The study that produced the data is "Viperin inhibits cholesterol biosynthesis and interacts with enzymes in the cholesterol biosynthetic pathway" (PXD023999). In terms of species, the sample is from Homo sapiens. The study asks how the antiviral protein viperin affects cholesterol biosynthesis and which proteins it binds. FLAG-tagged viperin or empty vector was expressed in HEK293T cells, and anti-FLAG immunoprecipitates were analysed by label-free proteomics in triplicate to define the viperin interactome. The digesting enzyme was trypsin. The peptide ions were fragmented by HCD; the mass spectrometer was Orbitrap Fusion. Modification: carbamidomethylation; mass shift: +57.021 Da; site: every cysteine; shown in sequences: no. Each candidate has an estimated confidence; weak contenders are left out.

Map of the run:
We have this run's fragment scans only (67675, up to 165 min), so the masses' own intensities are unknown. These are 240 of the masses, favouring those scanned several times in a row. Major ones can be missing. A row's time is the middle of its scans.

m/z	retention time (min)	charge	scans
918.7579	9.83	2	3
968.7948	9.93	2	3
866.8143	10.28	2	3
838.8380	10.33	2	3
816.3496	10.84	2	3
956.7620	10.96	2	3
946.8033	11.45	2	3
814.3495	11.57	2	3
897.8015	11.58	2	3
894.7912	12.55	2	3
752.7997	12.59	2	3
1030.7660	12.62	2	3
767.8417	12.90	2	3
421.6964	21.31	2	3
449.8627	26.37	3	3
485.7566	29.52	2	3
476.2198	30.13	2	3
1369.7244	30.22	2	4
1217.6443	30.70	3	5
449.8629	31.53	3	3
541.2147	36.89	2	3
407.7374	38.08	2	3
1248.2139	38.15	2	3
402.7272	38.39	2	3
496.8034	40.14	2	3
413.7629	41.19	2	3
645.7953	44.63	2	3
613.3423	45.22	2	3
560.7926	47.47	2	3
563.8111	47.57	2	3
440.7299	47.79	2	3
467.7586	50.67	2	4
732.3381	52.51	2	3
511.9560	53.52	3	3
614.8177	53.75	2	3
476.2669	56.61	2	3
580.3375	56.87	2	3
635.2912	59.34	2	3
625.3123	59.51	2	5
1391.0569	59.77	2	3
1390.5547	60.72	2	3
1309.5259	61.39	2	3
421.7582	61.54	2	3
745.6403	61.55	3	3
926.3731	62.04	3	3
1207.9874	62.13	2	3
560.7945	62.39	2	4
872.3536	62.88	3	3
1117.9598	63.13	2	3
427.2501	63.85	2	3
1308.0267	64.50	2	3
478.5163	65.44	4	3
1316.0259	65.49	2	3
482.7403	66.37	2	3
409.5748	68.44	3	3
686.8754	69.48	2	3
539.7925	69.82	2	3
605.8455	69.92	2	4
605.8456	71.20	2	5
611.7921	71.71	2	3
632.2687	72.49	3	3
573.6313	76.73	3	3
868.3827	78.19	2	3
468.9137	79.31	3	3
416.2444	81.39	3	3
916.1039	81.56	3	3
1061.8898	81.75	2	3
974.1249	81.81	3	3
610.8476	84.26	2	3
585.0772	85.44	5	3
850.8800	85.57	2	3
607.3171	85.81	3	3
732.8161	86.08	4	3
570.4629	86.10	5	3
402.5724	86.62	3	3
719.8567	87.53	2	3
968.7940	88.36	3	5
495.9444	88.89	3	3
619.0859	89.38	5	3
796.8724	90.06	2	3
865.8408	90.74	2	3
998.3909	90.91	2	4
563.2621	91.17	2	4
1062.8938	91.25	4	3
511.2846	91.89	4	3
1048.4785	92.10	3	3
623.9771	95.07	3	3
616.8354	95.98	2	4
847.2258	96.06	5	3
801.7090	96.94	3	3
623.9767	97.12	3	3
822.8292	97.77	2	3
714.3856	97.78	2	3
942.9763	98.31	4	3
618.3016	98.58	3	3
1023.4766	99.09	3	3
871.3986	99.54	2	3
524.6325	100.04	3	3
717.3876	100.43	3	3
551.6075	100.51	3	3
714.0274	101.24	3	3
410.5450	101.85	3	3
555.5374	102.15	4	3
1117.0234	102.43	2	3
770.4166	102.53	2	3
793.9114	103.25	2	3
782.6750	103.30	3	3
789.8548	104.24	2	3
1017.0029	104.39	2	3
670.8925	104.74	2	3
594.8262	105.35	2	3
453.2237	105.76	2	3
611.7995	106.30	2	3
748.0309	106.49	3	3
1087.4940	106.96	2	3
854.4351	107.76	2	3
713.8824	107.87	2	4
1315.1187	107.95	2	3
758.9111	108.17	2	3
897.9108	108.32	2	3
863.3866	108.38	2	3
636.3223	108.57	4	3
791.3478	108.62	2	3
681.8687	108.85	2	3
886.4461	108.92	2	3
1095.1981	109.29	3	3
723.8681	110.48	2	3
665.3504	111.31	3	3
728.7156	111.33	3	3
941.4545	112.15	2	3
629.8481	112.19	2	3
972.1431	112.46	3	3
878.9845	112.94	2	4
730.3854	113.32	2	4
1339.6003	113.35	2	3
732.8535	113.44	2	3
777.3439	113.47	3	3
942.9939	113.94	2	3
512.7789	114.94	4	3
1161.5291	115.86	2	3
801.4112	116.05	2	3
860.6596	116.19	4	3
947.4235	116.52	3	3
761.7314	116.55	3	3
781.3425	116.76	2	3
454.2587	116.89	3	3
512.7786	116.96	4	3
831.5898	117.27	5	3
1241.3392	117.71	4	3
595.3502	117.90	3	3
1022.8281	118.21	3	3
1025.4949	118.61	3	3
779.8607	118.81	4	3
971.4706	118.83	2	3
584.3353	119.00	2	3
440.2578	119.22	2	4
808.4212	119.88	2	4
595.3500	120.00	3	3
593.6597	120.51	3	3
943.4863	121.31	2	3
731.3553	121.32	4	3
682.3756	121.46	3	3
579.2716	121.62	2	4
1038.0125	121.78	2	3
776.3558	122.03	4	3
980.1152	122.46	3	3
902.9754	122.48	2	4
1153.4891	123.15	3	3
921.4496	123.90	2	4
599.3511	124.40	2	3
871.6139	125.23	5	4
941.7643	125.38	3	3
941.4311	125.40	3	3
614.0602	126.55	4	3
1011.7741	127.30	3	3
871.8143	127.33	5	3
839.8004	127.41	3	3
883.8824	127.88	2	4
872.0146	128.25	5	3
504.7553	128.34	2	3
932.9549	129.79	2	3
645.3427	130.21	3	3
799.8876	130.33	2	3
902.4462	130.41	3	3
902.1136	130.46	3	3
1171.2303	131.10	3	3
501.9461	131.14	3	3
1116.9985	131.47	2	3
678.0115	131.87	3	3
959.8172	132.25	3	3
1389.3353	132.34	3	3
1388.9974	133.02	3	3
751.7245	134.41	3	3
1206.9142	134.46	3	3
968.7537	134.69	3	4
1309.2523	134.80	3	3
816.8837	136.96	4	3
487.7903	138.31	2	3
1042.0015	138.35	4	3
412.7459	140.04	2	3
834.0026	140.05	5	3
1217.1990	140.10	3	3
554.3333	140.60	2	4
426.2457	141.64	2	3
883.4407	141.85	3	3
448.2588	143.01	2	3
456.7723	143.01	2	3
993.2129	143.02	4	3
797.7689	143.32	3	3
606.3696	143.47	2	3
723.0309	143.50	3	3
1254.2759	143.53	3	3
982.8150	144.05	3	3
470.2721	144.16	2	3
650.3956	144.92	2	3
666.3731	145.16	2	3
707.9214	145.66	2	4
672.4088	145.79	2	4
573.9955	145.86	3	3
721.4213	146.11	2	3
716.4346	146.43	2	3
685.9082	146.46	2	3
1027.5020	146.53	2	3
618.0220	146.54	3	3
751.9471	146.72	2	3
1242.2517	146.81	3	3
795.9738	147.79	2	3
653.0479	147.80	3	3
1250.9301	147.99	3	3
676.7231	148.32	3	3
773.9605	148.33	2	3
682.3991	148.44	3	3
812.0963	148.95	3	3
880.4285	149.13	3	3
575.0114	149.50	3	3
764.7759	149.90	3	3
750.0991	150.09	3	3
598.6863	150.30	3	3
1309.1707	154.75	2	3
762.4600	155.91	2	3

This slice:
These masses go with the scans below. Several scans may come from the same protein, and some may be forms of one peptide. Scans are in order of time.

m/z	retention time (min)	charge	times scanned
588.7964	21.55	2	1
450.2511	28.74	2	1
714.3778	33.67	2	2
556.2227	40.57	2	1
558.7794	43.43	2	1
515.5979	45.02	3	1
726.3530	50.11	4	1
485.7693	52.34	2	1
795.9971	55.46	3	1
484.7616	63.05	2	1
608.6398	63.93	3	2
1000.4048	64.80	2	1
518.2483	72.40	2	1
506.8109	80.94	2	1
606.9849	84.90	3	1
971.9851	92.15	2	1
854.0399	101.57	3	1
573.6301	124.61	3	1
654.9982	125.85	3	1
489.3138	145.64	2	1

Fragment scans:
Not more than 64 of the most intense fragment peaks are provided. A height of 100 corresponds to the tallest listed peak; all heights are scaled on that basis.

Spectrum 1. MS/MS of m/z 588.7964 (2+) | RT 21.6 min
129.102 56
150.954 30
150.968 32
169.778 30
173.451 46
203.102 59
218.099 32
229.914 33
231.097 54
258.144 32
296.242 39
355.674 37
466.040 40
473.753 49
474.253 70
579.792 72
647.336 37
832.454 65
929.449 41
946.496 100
Annotation: 647.336 y5+, 832.454 y7+ +GK, 946.496 y8+ +N, 473.753 y8++, 231.097 b2+ +TE, 129.102 y1-H2O+, 258.144 y2-NH3+, 203.102 a2+, 579.792 parent-H2O++
Candidates, best first:
- TENGKDKEQK (prob. 90%)

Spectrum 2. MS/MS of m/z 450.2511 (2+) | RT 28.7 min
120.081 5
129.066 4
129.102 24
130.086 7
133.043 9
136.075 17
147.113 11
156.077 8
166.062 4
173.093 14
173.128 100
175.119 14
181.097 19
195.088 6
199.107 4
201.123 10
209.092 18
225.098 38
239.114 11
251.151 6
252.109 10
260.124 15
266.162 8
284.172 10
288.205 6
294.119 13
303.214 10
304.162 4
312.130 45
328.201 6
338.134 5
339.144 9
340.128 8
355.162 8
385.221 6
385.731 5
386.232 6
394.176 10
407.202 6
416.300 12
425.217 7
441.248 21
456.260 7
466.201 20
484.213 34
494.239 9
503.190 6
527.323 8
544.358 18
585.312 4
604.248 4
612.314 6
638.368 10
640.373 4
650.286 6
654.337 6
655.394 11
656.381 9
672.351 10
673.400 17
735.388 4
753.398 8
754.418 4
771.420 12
Annotation: 147.113 y1+ +K, 303.214 y2+ +R, 416.300 y3+ +L, 544.358 y4+ +Q, 673.400 y5+ +E, 385.731 y6++ +P, 484.213 b4+, 753.398 b6+ +LR, 129.102 y1-H2O+, 130.086 y1-NH3+, 527.323 y4-NH3+, 655.394 y5-H2O+, 656.381 y5-NH3+, 328.201 y5-H2O++, 209.092 b2-H2O+, 338.134 b3-H2O+, 466.201 b4-H2O+, 735.388 b6-H2O+, 199.107 a2+, 441.248 parent-H2O++, 355.162 internal PEQ
Candidates, best first:
- EPEQLRK (prob. 99%)

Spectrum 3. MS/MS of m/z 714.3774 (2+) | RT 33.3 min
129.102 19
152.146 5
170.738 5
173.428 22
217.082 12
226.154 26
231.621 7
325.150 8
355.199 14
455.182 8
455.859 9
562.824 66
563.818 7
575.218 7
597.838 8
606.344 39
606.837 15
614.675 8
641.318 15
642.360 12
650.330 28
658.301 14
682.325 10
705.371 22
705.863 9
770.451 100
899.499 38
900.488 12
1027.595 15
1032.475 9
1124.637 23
Annotation: 770.451 y6+, 899.499 y7+ +E, 1027.595 y8+ +K, 1124.637 y9+ +P, 562.824 y9++, 606.344 y10++ +S, 217.082 b2+ +SE, 658.301 b6+, 641.318 b11++, 129.102 y1-H2O+, 597.838 y10-NH3++, 705.371 parent-H2O++, 705.863 parent-NH3++, 226.154 internal PK, 355.199 internal PKE
Candidates, best first:
- SESPKEPEQLRK (prob. 99%)

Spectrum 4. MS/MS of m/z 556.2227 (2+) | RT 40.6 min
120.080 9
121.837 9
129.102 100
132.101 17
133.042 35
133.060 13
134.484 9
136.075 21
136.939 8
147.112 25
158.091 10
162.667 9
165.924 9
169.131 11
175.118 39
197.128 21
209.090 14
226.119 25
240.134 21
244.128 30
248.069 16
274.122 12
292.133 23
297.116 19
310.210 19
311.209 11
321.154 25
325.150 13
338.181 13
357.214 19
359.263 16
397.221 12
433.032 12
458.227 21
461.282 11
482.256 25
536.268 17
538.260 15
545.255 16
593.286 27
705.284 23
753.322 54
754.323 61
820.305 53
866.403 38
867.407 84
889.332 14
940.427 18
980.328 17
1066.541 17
Annotation: 132.101 y1+ +L, 292.133 y2+ +C, 458.227 b4+, 545.255 b5+ +S, 705.284 b6+ +C, 820.305 b7+ +D, 980.328 b8+ +C, 274.122 y2-H2O+, 240.134 b2-H2O+, 133.042 immonium C(cam)
Candidates, best first:
- KEAESCDCL (prob. 99%)

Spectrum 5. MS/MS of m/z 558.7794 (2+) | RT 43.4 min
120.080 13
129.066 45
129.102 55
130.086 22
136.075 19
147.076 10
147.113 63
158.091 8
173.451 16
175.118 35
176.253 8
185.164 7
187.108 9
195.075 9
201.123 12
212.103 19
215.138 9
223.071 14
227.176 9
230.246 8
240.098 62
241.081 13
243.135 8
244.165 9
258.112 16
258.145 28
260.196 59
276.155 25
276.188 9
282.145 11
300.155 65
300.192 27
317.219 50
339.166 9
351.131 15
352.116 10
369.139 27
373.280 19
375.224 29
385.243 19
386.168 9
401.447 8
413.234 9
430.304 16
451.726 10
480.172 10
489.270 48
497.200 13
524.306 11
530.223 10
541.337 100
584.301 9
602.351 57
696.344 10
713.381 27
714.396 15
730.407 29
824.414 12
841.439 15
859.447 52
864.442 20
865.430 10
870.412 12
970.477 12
Annotation: 147.113 y1+ +K, 276.155 y2+ +E, 375.224 y3+ +V, 489.270 y4+ +N, 602.351 y5+ +L, 730.407 y6+ +Q, 859.447 y7+ +E, 258.112 b2+ +EQ, 129.102 y1-H2O+, 130.086 y1-NH3+, 258.145 y2-H2O+, 713.381 y6-NH3+, 841.439 y7-H2O+, 970.477 y8-NH3+, 240.098 b2-H2O+, 241.081 b2-NH3+, 369.139 b3-H2O+, 497.200 b4-H2O+, 386.168 internal QEQ
Candidates, best first:
- EQEQLNVEK (prob. 99%)

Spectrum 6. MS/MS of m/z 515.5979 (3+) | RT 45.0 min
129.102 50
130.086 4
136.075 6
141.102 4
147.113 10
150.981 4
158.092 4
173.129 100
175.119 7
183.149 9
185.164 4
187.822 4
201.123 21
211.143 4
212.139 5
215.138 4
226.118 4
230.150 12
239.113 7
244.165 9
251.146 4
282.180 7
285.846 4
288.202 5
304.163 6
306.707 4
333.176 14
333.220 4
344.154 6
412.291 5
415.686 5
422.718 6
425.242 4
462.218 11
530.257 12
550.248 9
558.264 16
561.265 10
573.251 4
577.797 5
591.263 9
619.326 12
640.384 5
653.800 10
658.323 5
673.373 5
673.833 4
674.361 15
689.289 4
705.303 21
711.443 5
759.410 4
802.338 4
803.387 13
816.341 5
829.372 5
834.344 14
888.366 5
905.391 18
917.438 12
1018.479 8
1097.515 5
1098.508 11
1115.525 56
Annotation: 147.113 y1+ +K, 333.176 y3+ +GE, 462.218 y4+ +E, 591.263 y5+ +E, 705.303 y6+ +N, 834.344 y7+ +E, 905.391 y8+ +A, 1018.479 y9+ +L, 1115.525 y10+ +P, 558.264 y10++, 201.123 b2+ +SL, 711.443 b7+, 129.102 y1-H2O+, 130.086 y1-NH3+, 573.251 y5-H2O+, 344.154 y6-H2O++, 816.341 y7-H2O+, 888.366 y8-NH3+, 1097.515 y10-H2O+, 1098.508 y10-NH3+, 173.129 a2+, 183.149 internal PL-CO, 211.143 internal PL, 212.139 internal TK-H2O, 215.138 internal LT, 230.150 internal TK, 282.180 internal PLA
Candidates, best first:
- SLTKPLAENEEGEK (prob. 99%)

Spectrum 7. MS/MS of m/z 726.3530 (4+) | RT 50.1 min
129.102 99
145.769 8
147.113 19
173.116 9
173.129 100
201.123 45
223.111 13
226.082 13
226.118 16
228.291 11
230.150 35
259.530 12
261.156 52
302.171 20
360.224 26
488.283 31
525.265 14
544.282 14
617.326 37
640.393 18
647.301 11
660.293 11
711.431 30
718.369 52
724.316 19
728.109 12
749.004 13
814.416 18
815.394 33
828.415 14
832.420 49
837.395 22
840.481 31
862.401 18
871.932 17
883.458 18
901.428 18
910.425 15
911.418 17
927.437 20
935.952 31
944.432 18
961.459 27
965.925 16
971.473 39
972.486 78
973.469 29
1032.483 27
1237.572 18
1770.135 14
Against scan 6, this peptide measures about 1357.61 Da heavier. Recurring here: scan 6's b2+, b7+ and y1+.
Annotation: 147.113 y1+ +K, 261.156 y2+ +N, 360.224 y3+ +V, 488.283 y4+ +Q, 617.326 y5+ +E, 718.369 y6+ +T, 832.420 y7+ +N, 961.459 y8+ +E, 1032.483 y9+ +A, 910.425 y16++, 901.428 y24+++, 201.123 b2+ +SL, 302.171 b3+ +T, 640.393 b6+ +KPL, 711.431 b7+ +A, 840.481 b8+ +E, 935.952 b17++, 971.473 b18++ +A, 129.102 y1-H2O+, 814.416 y7-H2O+, 815.394 y7-NH3+, 944.432 y8-NH3+, 837.395 y15-NH3++, 965.925 y17-H2O++, 927.437 b17-NH3++, 173.129 a2+, 230.150 internal TK, 525.265 internal PLAEN
Candidates, best first:
- SLTKPLAENEEGEKQSEAENTEQVNK (prob. 99%)

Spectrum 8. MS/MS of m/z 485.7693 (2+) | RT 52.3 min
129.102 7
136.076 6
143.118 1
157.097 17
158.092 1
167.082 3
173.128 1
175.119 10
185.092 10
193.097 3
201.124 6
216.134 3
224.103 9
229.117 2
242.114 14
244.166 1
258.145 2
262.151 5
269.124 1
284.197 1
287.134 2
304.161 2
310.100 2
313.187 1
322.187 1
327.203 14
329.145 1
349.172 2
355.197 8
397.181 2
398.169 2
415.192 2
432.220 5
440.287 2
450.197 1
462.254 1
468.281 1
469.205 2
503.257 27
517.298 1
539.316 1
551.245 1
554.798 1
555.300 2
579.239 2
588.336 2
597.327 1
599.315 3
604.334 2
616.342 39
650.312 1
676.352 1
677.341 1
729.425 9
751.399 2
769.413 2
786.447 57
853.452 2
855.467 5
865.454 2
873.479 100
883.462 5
Annotation: 175.119 y1+ +R, 304.161 y2+ +E, 432.220 y3+ +Q, 503.257 y4+ +A, 616.342 y5+ +L, 729.425 y6+ +L, 786.447 y7+ +G, 873.479 y8+ +S, 185.092 b2+ +PS, 242.114 b3+ +G, 355.197 b4+ +L, 468.281 b5+ +L, 539.316 b6+ +A, 158.092 y1-NH3+, 287.134 y2-NH3+, 415.192 y3-NH3+, 599.315 y5-NH3+, 769.413 y7-NH3+, 855.467 y8-H2O+, 167.082 b2-H2O+, 224.103 b3-H2O+, 157.097 a2+, 327.203 a4+, 440.287 a5+, 258.145 internal SGL, 284.197 internal GLL, 313.187 internal LAQ, 329.145 internal AQE
Candidates, best first:
- PSGLLAQER (prob. 99%)

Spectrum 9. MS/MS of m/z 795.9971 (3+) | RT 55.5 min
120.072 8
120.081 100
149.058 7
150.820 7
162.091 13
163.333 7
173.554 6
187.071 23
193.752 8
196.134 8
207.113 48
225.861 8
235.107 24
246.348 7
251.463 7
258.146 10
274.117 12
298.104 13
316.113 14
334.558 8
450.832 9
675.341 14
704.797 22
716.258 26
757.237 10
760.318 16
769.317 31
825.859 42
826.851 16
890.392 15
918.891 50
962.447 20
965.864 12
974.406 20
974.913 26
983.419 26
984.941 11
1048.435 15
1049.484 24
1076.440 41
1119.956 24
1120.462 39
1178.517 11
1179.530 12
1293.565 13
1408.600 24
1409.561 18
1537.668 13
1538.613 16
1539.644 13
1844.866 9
Annotation: 675.341 y5+, 962.447 y8+ +GTE, 1049.484 y9+ +S, 1178.517 y10+ +E, 1293.565 y11+ +D, 1408.600 y12+ +D, 704.797 y12++, 769.317 y13++ +E, 825.859 y14++ +I, 890.392 y15++ +E, 918.891 y16++ +G, 983.419 y17++ +E, 1076.440 y19++ +GE, 1119.956 y20++ +S, 235.107 b2+ +FS, 1120.462 b20++, 258.146 y2-H2O+, 760.318 y13-H2O++, 974.406 y17-H2O++, 974.913 y17-NH3++, 274.117 b3-H2O+, 207.113 a2+, 187.071 internal GE, 298.104 internal GEE-H2O, 316.113 internal GEE, 120.081 immonium F, 1179.530 y10+ 13C
Candidates, best first:
- FSGEEGEIEDDESGTENREEK (prob. 99%)

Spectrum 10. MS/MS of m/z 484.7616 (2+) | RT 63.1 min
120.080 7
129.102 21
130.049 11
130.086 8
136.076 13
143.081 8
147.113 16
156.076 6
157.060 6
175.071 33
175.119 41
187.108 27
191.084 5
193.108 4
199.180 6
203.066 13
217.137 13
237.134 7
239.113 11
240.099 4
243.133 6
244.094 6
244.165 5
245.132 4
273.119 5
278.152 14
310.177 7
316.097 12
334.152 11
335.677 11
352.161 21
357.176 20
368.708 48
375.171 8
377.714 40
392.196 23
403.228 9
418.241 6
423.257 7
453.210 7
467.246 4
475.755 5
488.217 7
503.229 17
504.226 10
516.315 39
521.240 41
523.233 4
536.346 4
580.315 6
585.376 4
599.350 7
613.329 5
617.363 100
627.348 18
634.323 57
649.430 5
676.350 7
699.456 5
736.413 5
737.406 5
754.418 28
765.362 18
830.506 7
Annotation: 175.119 y1+ +R, 403.228 y3+ +LD, 516.315 y4+ +L, 617.363 y5+ +T, 754.418 y6+ +H, 377.714 y6++, 352.161 b3+ +DVH, 453.210 b4+ +T, 273.119 y2-NH3+, 599.350 y5-H2O+, 736.413 y6-H2O+, 368.708 y6-H2O++, 418.241 y7-H2O++, 334.152 b3-H2O+, 187.108 a2+, 475.755 parent-H2O++, 237.134 internal VH, 239.113 internal HT
Candidates, best first:
- DVHTLLDR (prob. 99%)
Another precursor seems to contribute: DSMIENMK [z=2] - 147.113 y1+, 203.066 b2+, 278.152 y2+, 392.196 y3+, 521.240 y4+, 634.323 y5+, 765.362 y6+

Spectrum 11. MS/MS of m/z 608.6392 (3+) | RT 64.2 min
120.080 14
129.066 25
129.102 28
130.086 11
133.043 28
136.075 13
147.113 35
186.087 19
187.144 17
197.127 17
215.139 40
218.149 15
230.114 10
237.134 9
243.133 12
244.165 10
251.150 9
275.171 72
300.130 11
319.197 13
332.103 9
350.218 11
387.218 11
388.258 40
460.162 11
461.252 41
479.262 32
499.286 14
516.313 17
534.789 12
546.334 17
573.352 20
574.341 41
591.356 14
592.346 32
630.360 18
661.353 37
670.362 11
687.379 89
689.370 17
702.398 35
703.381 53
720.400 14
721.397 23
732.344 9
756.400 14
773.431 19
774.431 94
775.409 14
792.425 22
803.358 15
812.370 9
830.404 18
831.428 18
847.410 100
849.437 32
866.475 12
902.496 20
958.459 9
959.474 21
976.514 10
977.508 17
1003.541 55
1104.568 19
Annotation: 147.113 y1+ +K, 218.149 y2+ +A, 275.171 y3+ +G, 388.258 y4+ +I, 516.313 y5+ +Q, 630.360 y6+ +N, 687.379 y7+ +G, 847.410 y8+ +C, 243.133 b2+ +EI, 479.262 b4+ +VH, 592.346 b5+ +I, 721.397 b6+ +Q[Deamidated], 792.425 b7+ +A, 849.437 b8+ +G, 977.508 b9+ +Q, 129.102 y1-H2O+, 130.086 y1-NH3+, 499.286 y5-NH3+, 670.362 y7-NH3+, 461.252 b4-H2O+, 574.341 b5-H2O+, 703.381 b6-H2O+, 775.409 b7-NH3+, 831.428 b8-H2O+, 830.404 b16-H2O++, 215.139 a2+, 129.066 internal AG, 186.087 internal GQ, 237.134 internal VH, 251.150 internal HI, 300.130 internal GNQ, 332.103 internal CGN, 350.218 internal IVH, 460.162 internal QCGN, 133.043 immonium C(cam)
Candidates, best first:
- EIVHIQ[Deamidated]AGQCGNQIGAK (prob. 45%)
- EIVHLQ[Deamidated]AGQCGNQIGAK (prob. 45%)
- EIVHIQAGQ[Deamidated]CGNQIGAK (prob. 5%)

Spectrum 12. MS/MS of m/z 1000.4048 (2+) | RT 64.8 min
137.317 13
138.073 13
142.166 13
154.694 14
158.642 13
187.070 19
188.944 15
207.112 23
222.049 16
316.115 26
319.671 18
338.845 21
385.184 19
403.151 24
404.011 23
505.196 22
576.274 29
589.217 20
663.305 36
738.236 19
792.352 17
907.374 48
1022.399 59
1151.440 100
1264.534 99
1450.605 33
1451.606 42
Compared with scan 9, this peptide measures about 386.17 Da lighter. Moved by the same mass: scan 9's y8+ to 576.274 (y5+ here), y9+ to 663.305 (y6+ here), y10+ to 792.352 (y7+ here), y11+ to 907.374 (y8+ here).
Annotation: 576.274 y5+, 663.305 y6+ +S, 792.352 y7+ +E, 907.374 y8+ +D, 1022.399 y9+ +D, 1151.440 y10+ +E, 1264.534 y11+ +I, 1450.605 y13+ +GE, 589.217 b6-H2O+, 207.112 a2+, 187.070 internal GE, 316.115 internal GEE, 1451.606 y13+ 13C
Candidates, best first:
- FSGEEGEIEDDESGTENR (prob. 90%)

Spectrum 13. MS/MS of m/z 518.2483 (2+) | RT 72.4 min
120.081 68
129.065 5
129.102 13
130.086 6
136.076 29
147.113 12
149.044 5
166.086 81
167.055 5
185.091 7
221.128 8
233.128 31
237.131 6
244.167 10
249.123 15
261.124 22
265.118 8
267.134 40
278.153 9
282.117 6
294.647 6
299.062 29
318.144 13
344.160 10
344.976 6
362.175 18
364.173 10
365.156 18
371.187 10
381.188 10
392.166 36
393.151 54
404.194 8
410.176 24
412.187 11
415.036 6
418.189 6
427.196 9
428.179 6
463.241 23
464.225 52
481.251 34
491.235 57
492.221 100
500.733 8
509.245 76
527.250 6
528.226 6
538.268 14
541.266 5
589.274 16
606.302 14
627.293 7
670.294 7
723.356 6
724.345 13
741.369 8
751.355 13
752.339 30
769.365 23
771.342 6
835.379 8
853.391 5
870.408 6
Annotation: nothing assigned
Candidates, best first: unidentified

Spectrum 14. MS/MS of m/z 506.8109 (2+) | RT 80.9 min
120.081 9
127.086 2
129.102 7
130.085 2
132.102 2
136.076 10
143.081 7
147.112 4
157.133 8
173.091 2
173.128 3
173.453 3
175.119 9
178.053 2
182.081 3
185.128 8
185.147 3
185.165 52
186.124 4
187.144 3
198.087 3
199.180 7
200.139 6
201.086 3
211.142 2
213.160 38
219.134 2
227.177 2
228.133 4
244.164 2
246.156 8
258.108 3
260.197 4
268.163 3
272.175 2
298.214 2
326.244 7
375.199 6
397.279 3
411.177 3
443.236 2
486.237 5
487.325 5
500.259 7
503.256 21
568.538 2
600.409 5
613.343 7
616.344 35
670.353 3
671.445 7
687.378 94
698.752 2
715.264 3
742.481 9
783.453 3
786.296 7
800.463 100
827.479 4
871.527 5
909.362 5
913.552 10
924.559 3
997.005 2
Annotation: 175.119 y1+ +R, 272.175 y2+ +P, 687.378 y6+, 800.463 y7+ +L, 913.552 y8+ +L, 213.160 b2+ +VL, 326.244 b3+ +L, 670.353 y6-NH3+, 185.165 a2+, 173.091 internal TA, 199.180 internal LL-CO, 227.177 internal LL
Candidates, best first:
- VLLKTADPR (prob. 90%)

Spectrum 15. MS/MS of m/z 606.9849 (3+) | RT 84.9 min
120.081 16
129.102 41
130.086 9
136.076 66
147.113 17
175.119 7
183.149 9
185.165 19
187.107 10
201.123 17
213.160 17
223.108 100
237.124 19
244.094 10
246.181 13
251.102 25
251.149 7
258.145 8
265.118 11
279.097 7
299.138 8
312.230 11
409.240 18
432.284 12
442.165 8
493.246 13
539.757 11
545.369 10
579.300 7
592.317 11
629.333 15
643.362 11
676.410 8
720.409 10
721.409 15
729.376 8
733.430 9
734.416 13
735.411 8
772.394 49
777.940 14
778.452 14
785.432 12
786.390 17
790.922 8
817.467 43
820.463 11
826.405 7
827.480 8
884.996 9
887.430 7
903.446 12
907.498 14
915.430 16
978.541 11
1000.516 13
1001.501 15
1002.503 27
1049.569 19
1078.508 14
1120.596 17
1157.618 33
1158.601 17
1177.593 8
Annotation: 147.113 y1+ +K, 246.181 y2+ +V, 432.284 y4+ +SV, 545.369 y5+ +I, 676.410 y6+ +M, 733.430 y7+ +G, 820.463 y8+ +S, 907.498 y9+ +S, 978.541 y10+ +A, 1049.569 y11+ +A, 1120.596 y12+ +A, 629.333 y13++ +H, 734.416 y15++ +PL, 251.102 b2+ +SY, 129.102 y1-H2O+, 130.086 y1-NH3+, 223.108 a2+, 136.076 immonium Y
Candidates, best first:
- SYTPLHAAASSGMISVVK (prob. 99%)
Another precursor seems to contribute: GADINAPDKHHITPLLSAVYEGHVSCVK [z=5] - 244.094 b3+, 493.246 y4+, 592.317 y5+, 729.376 y6+, 786.390 y7+, 1078.508 y9+

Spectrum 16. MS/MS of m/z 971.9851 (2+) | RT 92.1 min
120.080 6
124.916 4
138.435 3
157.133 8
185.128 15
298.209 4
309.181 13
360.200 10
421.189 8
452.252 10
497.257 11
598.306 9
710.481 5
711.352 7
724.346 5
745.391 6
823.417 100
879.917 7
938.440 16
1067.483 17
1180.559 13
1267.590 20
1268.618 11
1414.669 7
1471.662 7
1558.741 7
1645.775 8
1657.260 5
Annotation: 360.200 y3+ +ANR, 497.257 y4+ +H, 598.306 y5+ +T, 823.417 y7+ +PQ, 938.440 y8+ +D, 1067.483 y9+ +E, 1180.559 y10+ +L, 1267.590 y11+ +S, 1414.669 y12+ +F, 1558.741 y14+ +SG, 1645.775 y15+ +S, 879.917 y16++ +L, 185.128 b2+ +AL, 298.209 b3+ +L, 745.391 b8-H2O+, 157.133 a2+, 120.080 immonium F
Candidates, best first:
- ALLSSGFSLEDPQTHANR (prob. 99%)

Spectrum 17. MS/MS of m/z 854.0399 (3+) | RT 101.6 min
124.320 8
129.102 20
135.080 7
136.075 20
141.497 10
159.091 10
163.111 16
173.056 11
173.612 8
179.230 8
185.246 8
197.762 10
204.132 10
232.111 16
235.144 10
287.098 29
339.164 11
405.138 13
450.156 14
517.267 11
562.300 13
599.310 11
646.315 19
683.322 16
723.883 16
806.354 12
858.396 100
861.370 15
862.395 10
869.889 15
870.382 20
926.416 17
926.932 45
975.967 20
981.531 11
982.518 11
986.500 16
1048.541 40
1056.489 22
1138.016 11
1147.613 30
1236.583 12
Annotation: 517.267 y4+, 646.315 y5+ +E, 858.396 y7+ +PD, 986.500 y8+ +K, 1236.583 y10+ +SY, 869.889 y14++, 975.967 y16++ +VL, 173.056 b2+ +N[Deamidated]G, 287.098 b3+ +N, 450.156 b4+ +Y, 861.370 y14-NH3++, 136.075 immonium Y
Candidates, best first:
- N[Deamidated]GNYCVLQMDQSYKPDENEVR (prob. 90%)
- NGNYCVLQMDQ[Deamidated]SYKPDENEVR (prob. 5%)
Same sequence; the site is what is uncertain.

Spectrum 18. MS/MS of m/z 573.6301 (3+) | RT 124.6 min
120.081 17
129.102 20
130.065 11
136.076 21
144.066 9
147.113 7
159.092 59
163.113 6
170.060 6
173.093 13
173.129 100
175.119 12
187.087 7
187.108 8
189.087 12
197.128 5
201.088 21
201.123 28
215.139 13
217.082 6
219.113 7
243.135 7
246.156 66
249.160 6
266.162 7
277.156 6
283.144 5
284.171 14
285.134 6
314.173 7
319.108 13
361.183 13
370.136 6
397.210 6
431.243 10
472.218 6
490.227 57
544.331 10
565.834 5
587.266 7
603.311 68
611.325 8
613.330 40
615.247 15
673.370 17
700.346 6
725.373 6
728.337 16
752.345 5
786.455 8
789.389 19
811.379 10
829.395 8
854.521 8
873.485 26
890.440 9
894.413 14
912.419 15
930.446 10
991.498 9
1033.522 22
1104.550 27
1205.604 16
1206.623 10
Annotation: 147.113 y1+ +K, 284.171 y2+ +H, 431.243 y3+ +F, 544.331 y4+ +L, 673.370 y5+ +E, 786.455 y6+ +I, 873.485 y7+ +S, 1033.522 y8+ +C, 1104.550 y9+ +A, 1205.604 y10+ +T, 603.311 y10++, 201.123 b2+ +SL, 129.102 y1-H2O+, 266.162 y2-H2O+, 173.129 a2+, 314.173 internal LAE, 319.108 internal ACS, 120.081 immonium F
Candidates, best first:
- SLAELTACSIELFHK (prob. 99%)
Another precursor seems to contribute: DTFNHLTTWLEDAR [z=3] - 175.119 y1+, 217.082 b2+, 246.156 y2+, 361.183 y3+, 490.227 y4+, 728.337 b6+, 789.389 y6+, 890.440 y7+

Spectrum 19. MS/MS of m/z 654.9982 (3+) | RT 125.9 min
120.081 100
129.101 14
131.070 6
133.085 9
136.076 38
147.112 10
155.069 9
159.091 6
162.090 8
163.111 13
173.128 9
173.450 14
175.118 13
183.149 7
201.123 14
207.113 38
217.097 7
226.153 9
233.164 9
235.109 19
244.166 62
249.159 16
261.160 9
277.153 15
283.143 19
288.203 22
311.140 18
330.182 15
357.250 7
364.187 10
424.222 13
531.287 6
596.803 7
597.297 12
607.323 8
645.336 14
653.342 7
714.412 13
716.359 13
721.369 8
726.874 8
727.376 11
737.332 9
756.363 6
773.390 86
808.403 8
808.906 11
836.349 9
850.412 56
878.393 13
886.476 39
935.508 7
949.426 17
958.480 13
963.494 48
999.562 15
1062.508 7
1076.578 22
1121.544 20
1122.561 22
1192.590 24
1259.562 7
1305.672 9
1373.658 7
Annotation: 147.112 y1+ +K, 244.166 y2+ +P, 357.250 y3+ +I, 714.412 y6+ +KND, 958.480 y8+ +ED, 1121.544 y9+ +Y, 1192.590 y10+ +A, 596.803 y10++, 1305.672 y11+ +L, 653.342 y11++, 726.874 y12++ +F, 808.403 y13++ +Y, 235.109 b2+ +FS, 129.101 y1-H2O+, 226.153 y2-H2O+, 217.097 b2-H2O+, 330.182 b3-H2O+, 207.113 a2+, 364.187 internal SLY, 424.222 internal LYF, 120.081 immonium F, 136.076 immonium Y, 727.376 y12++ 13C, 808.906 y13++ 13C
Candidates, best first:
- FSLYFLAYEDKNDIPK (prob. 99%)

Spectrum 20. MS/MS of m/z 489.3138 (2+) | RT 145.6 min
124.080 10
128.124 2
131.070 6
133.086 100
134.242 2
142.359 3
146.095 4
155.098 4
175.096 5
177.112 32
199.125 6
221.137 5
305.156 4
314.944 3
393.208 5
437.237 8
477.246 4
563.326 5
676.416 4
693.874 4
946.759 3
Annotation: nothing assigned
Candidates, best first: unknown

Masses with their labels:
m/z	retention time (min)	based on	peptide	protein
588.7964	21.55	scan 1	TENGKDKEQK	THRAP3
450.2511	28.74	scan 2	EPEQLRK	HNRNPA1 (or a close relative)
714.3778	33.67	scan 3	SESPKEPEQLRK	HNRNPA1 (or a close relative)
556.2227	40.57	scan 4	KEAESCDCL	TUBB (or a close relative)
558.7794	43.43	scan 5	EQEQLNVEK	TRIP11
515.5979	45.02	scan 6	SLTKPLAENEEGEK	FAM114A2
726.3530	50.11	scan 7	SLTKPLAENEEGEKQSEAENTEQVNK	FAM114A2
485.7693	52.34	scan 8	PSGLLAQER	THRAP3
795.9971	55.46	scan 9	FSGEEGEIEDDESGTENREEK	THRAP3
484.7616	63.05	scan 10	DVHTLLDR	EXOSC4
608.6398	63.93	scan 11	EIVHIQ[Deamidated]AGQCGNQIGAK (site uncertain)	TUBB (or a close relative)
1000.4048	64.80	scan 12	FSGEEGEIEDDESGTENR	THRAP3
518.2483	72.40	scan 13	unassigned	-
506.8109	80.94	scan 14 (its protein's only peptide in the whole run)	VLLKTADPR	ZBED1 (rests on one peptide)
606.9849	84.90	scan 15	SYTPLHAAASSGMISVVK	ANKRD28
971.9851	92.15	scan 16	ALLSSGFSLEDPQTHANR	HSP90AA1
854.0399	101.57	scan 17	N[Deamidated]GNYCVLQMDQSYKPDENEVR (site uncertain)	ATIC
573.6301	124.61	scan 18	SLAELTACSIELFHK	FAM114A2
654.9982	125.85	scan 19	FSLYFLAYEDKNDIPK	GLO1
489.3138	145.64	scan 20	unassigned	-

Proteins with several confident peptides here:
- Scans 1, 8, 9 and 12: 4 peptides of Thyroid hormone receptor-associated protein 3 (THRAP3, Q9Y2W1). These scans cover residues 354-363, 583-591 and 927-947 of its 955 residues.
- Scans 2 and 3: 2 peptides of Heterogeneous nuclear ribonucleoprotein A1 (HNRNPA1, P09651). These scans cover residues 4-15 of its 372 residues. Each could also come from a close relative.
- Scans 4 and 11: 2 peptides of Tubulin beta chain (TUBB, P07437). These scans cover residues 3-19 and 122-130 of its 444 residues. Each could also come from a close relative.
- Scans 6, 7 and 18: 3 peptides of Protein FAM114A2 (FAM114A2, Q9NRY5). These scans cover residues 343-368 and 381-395 of its 505 residues.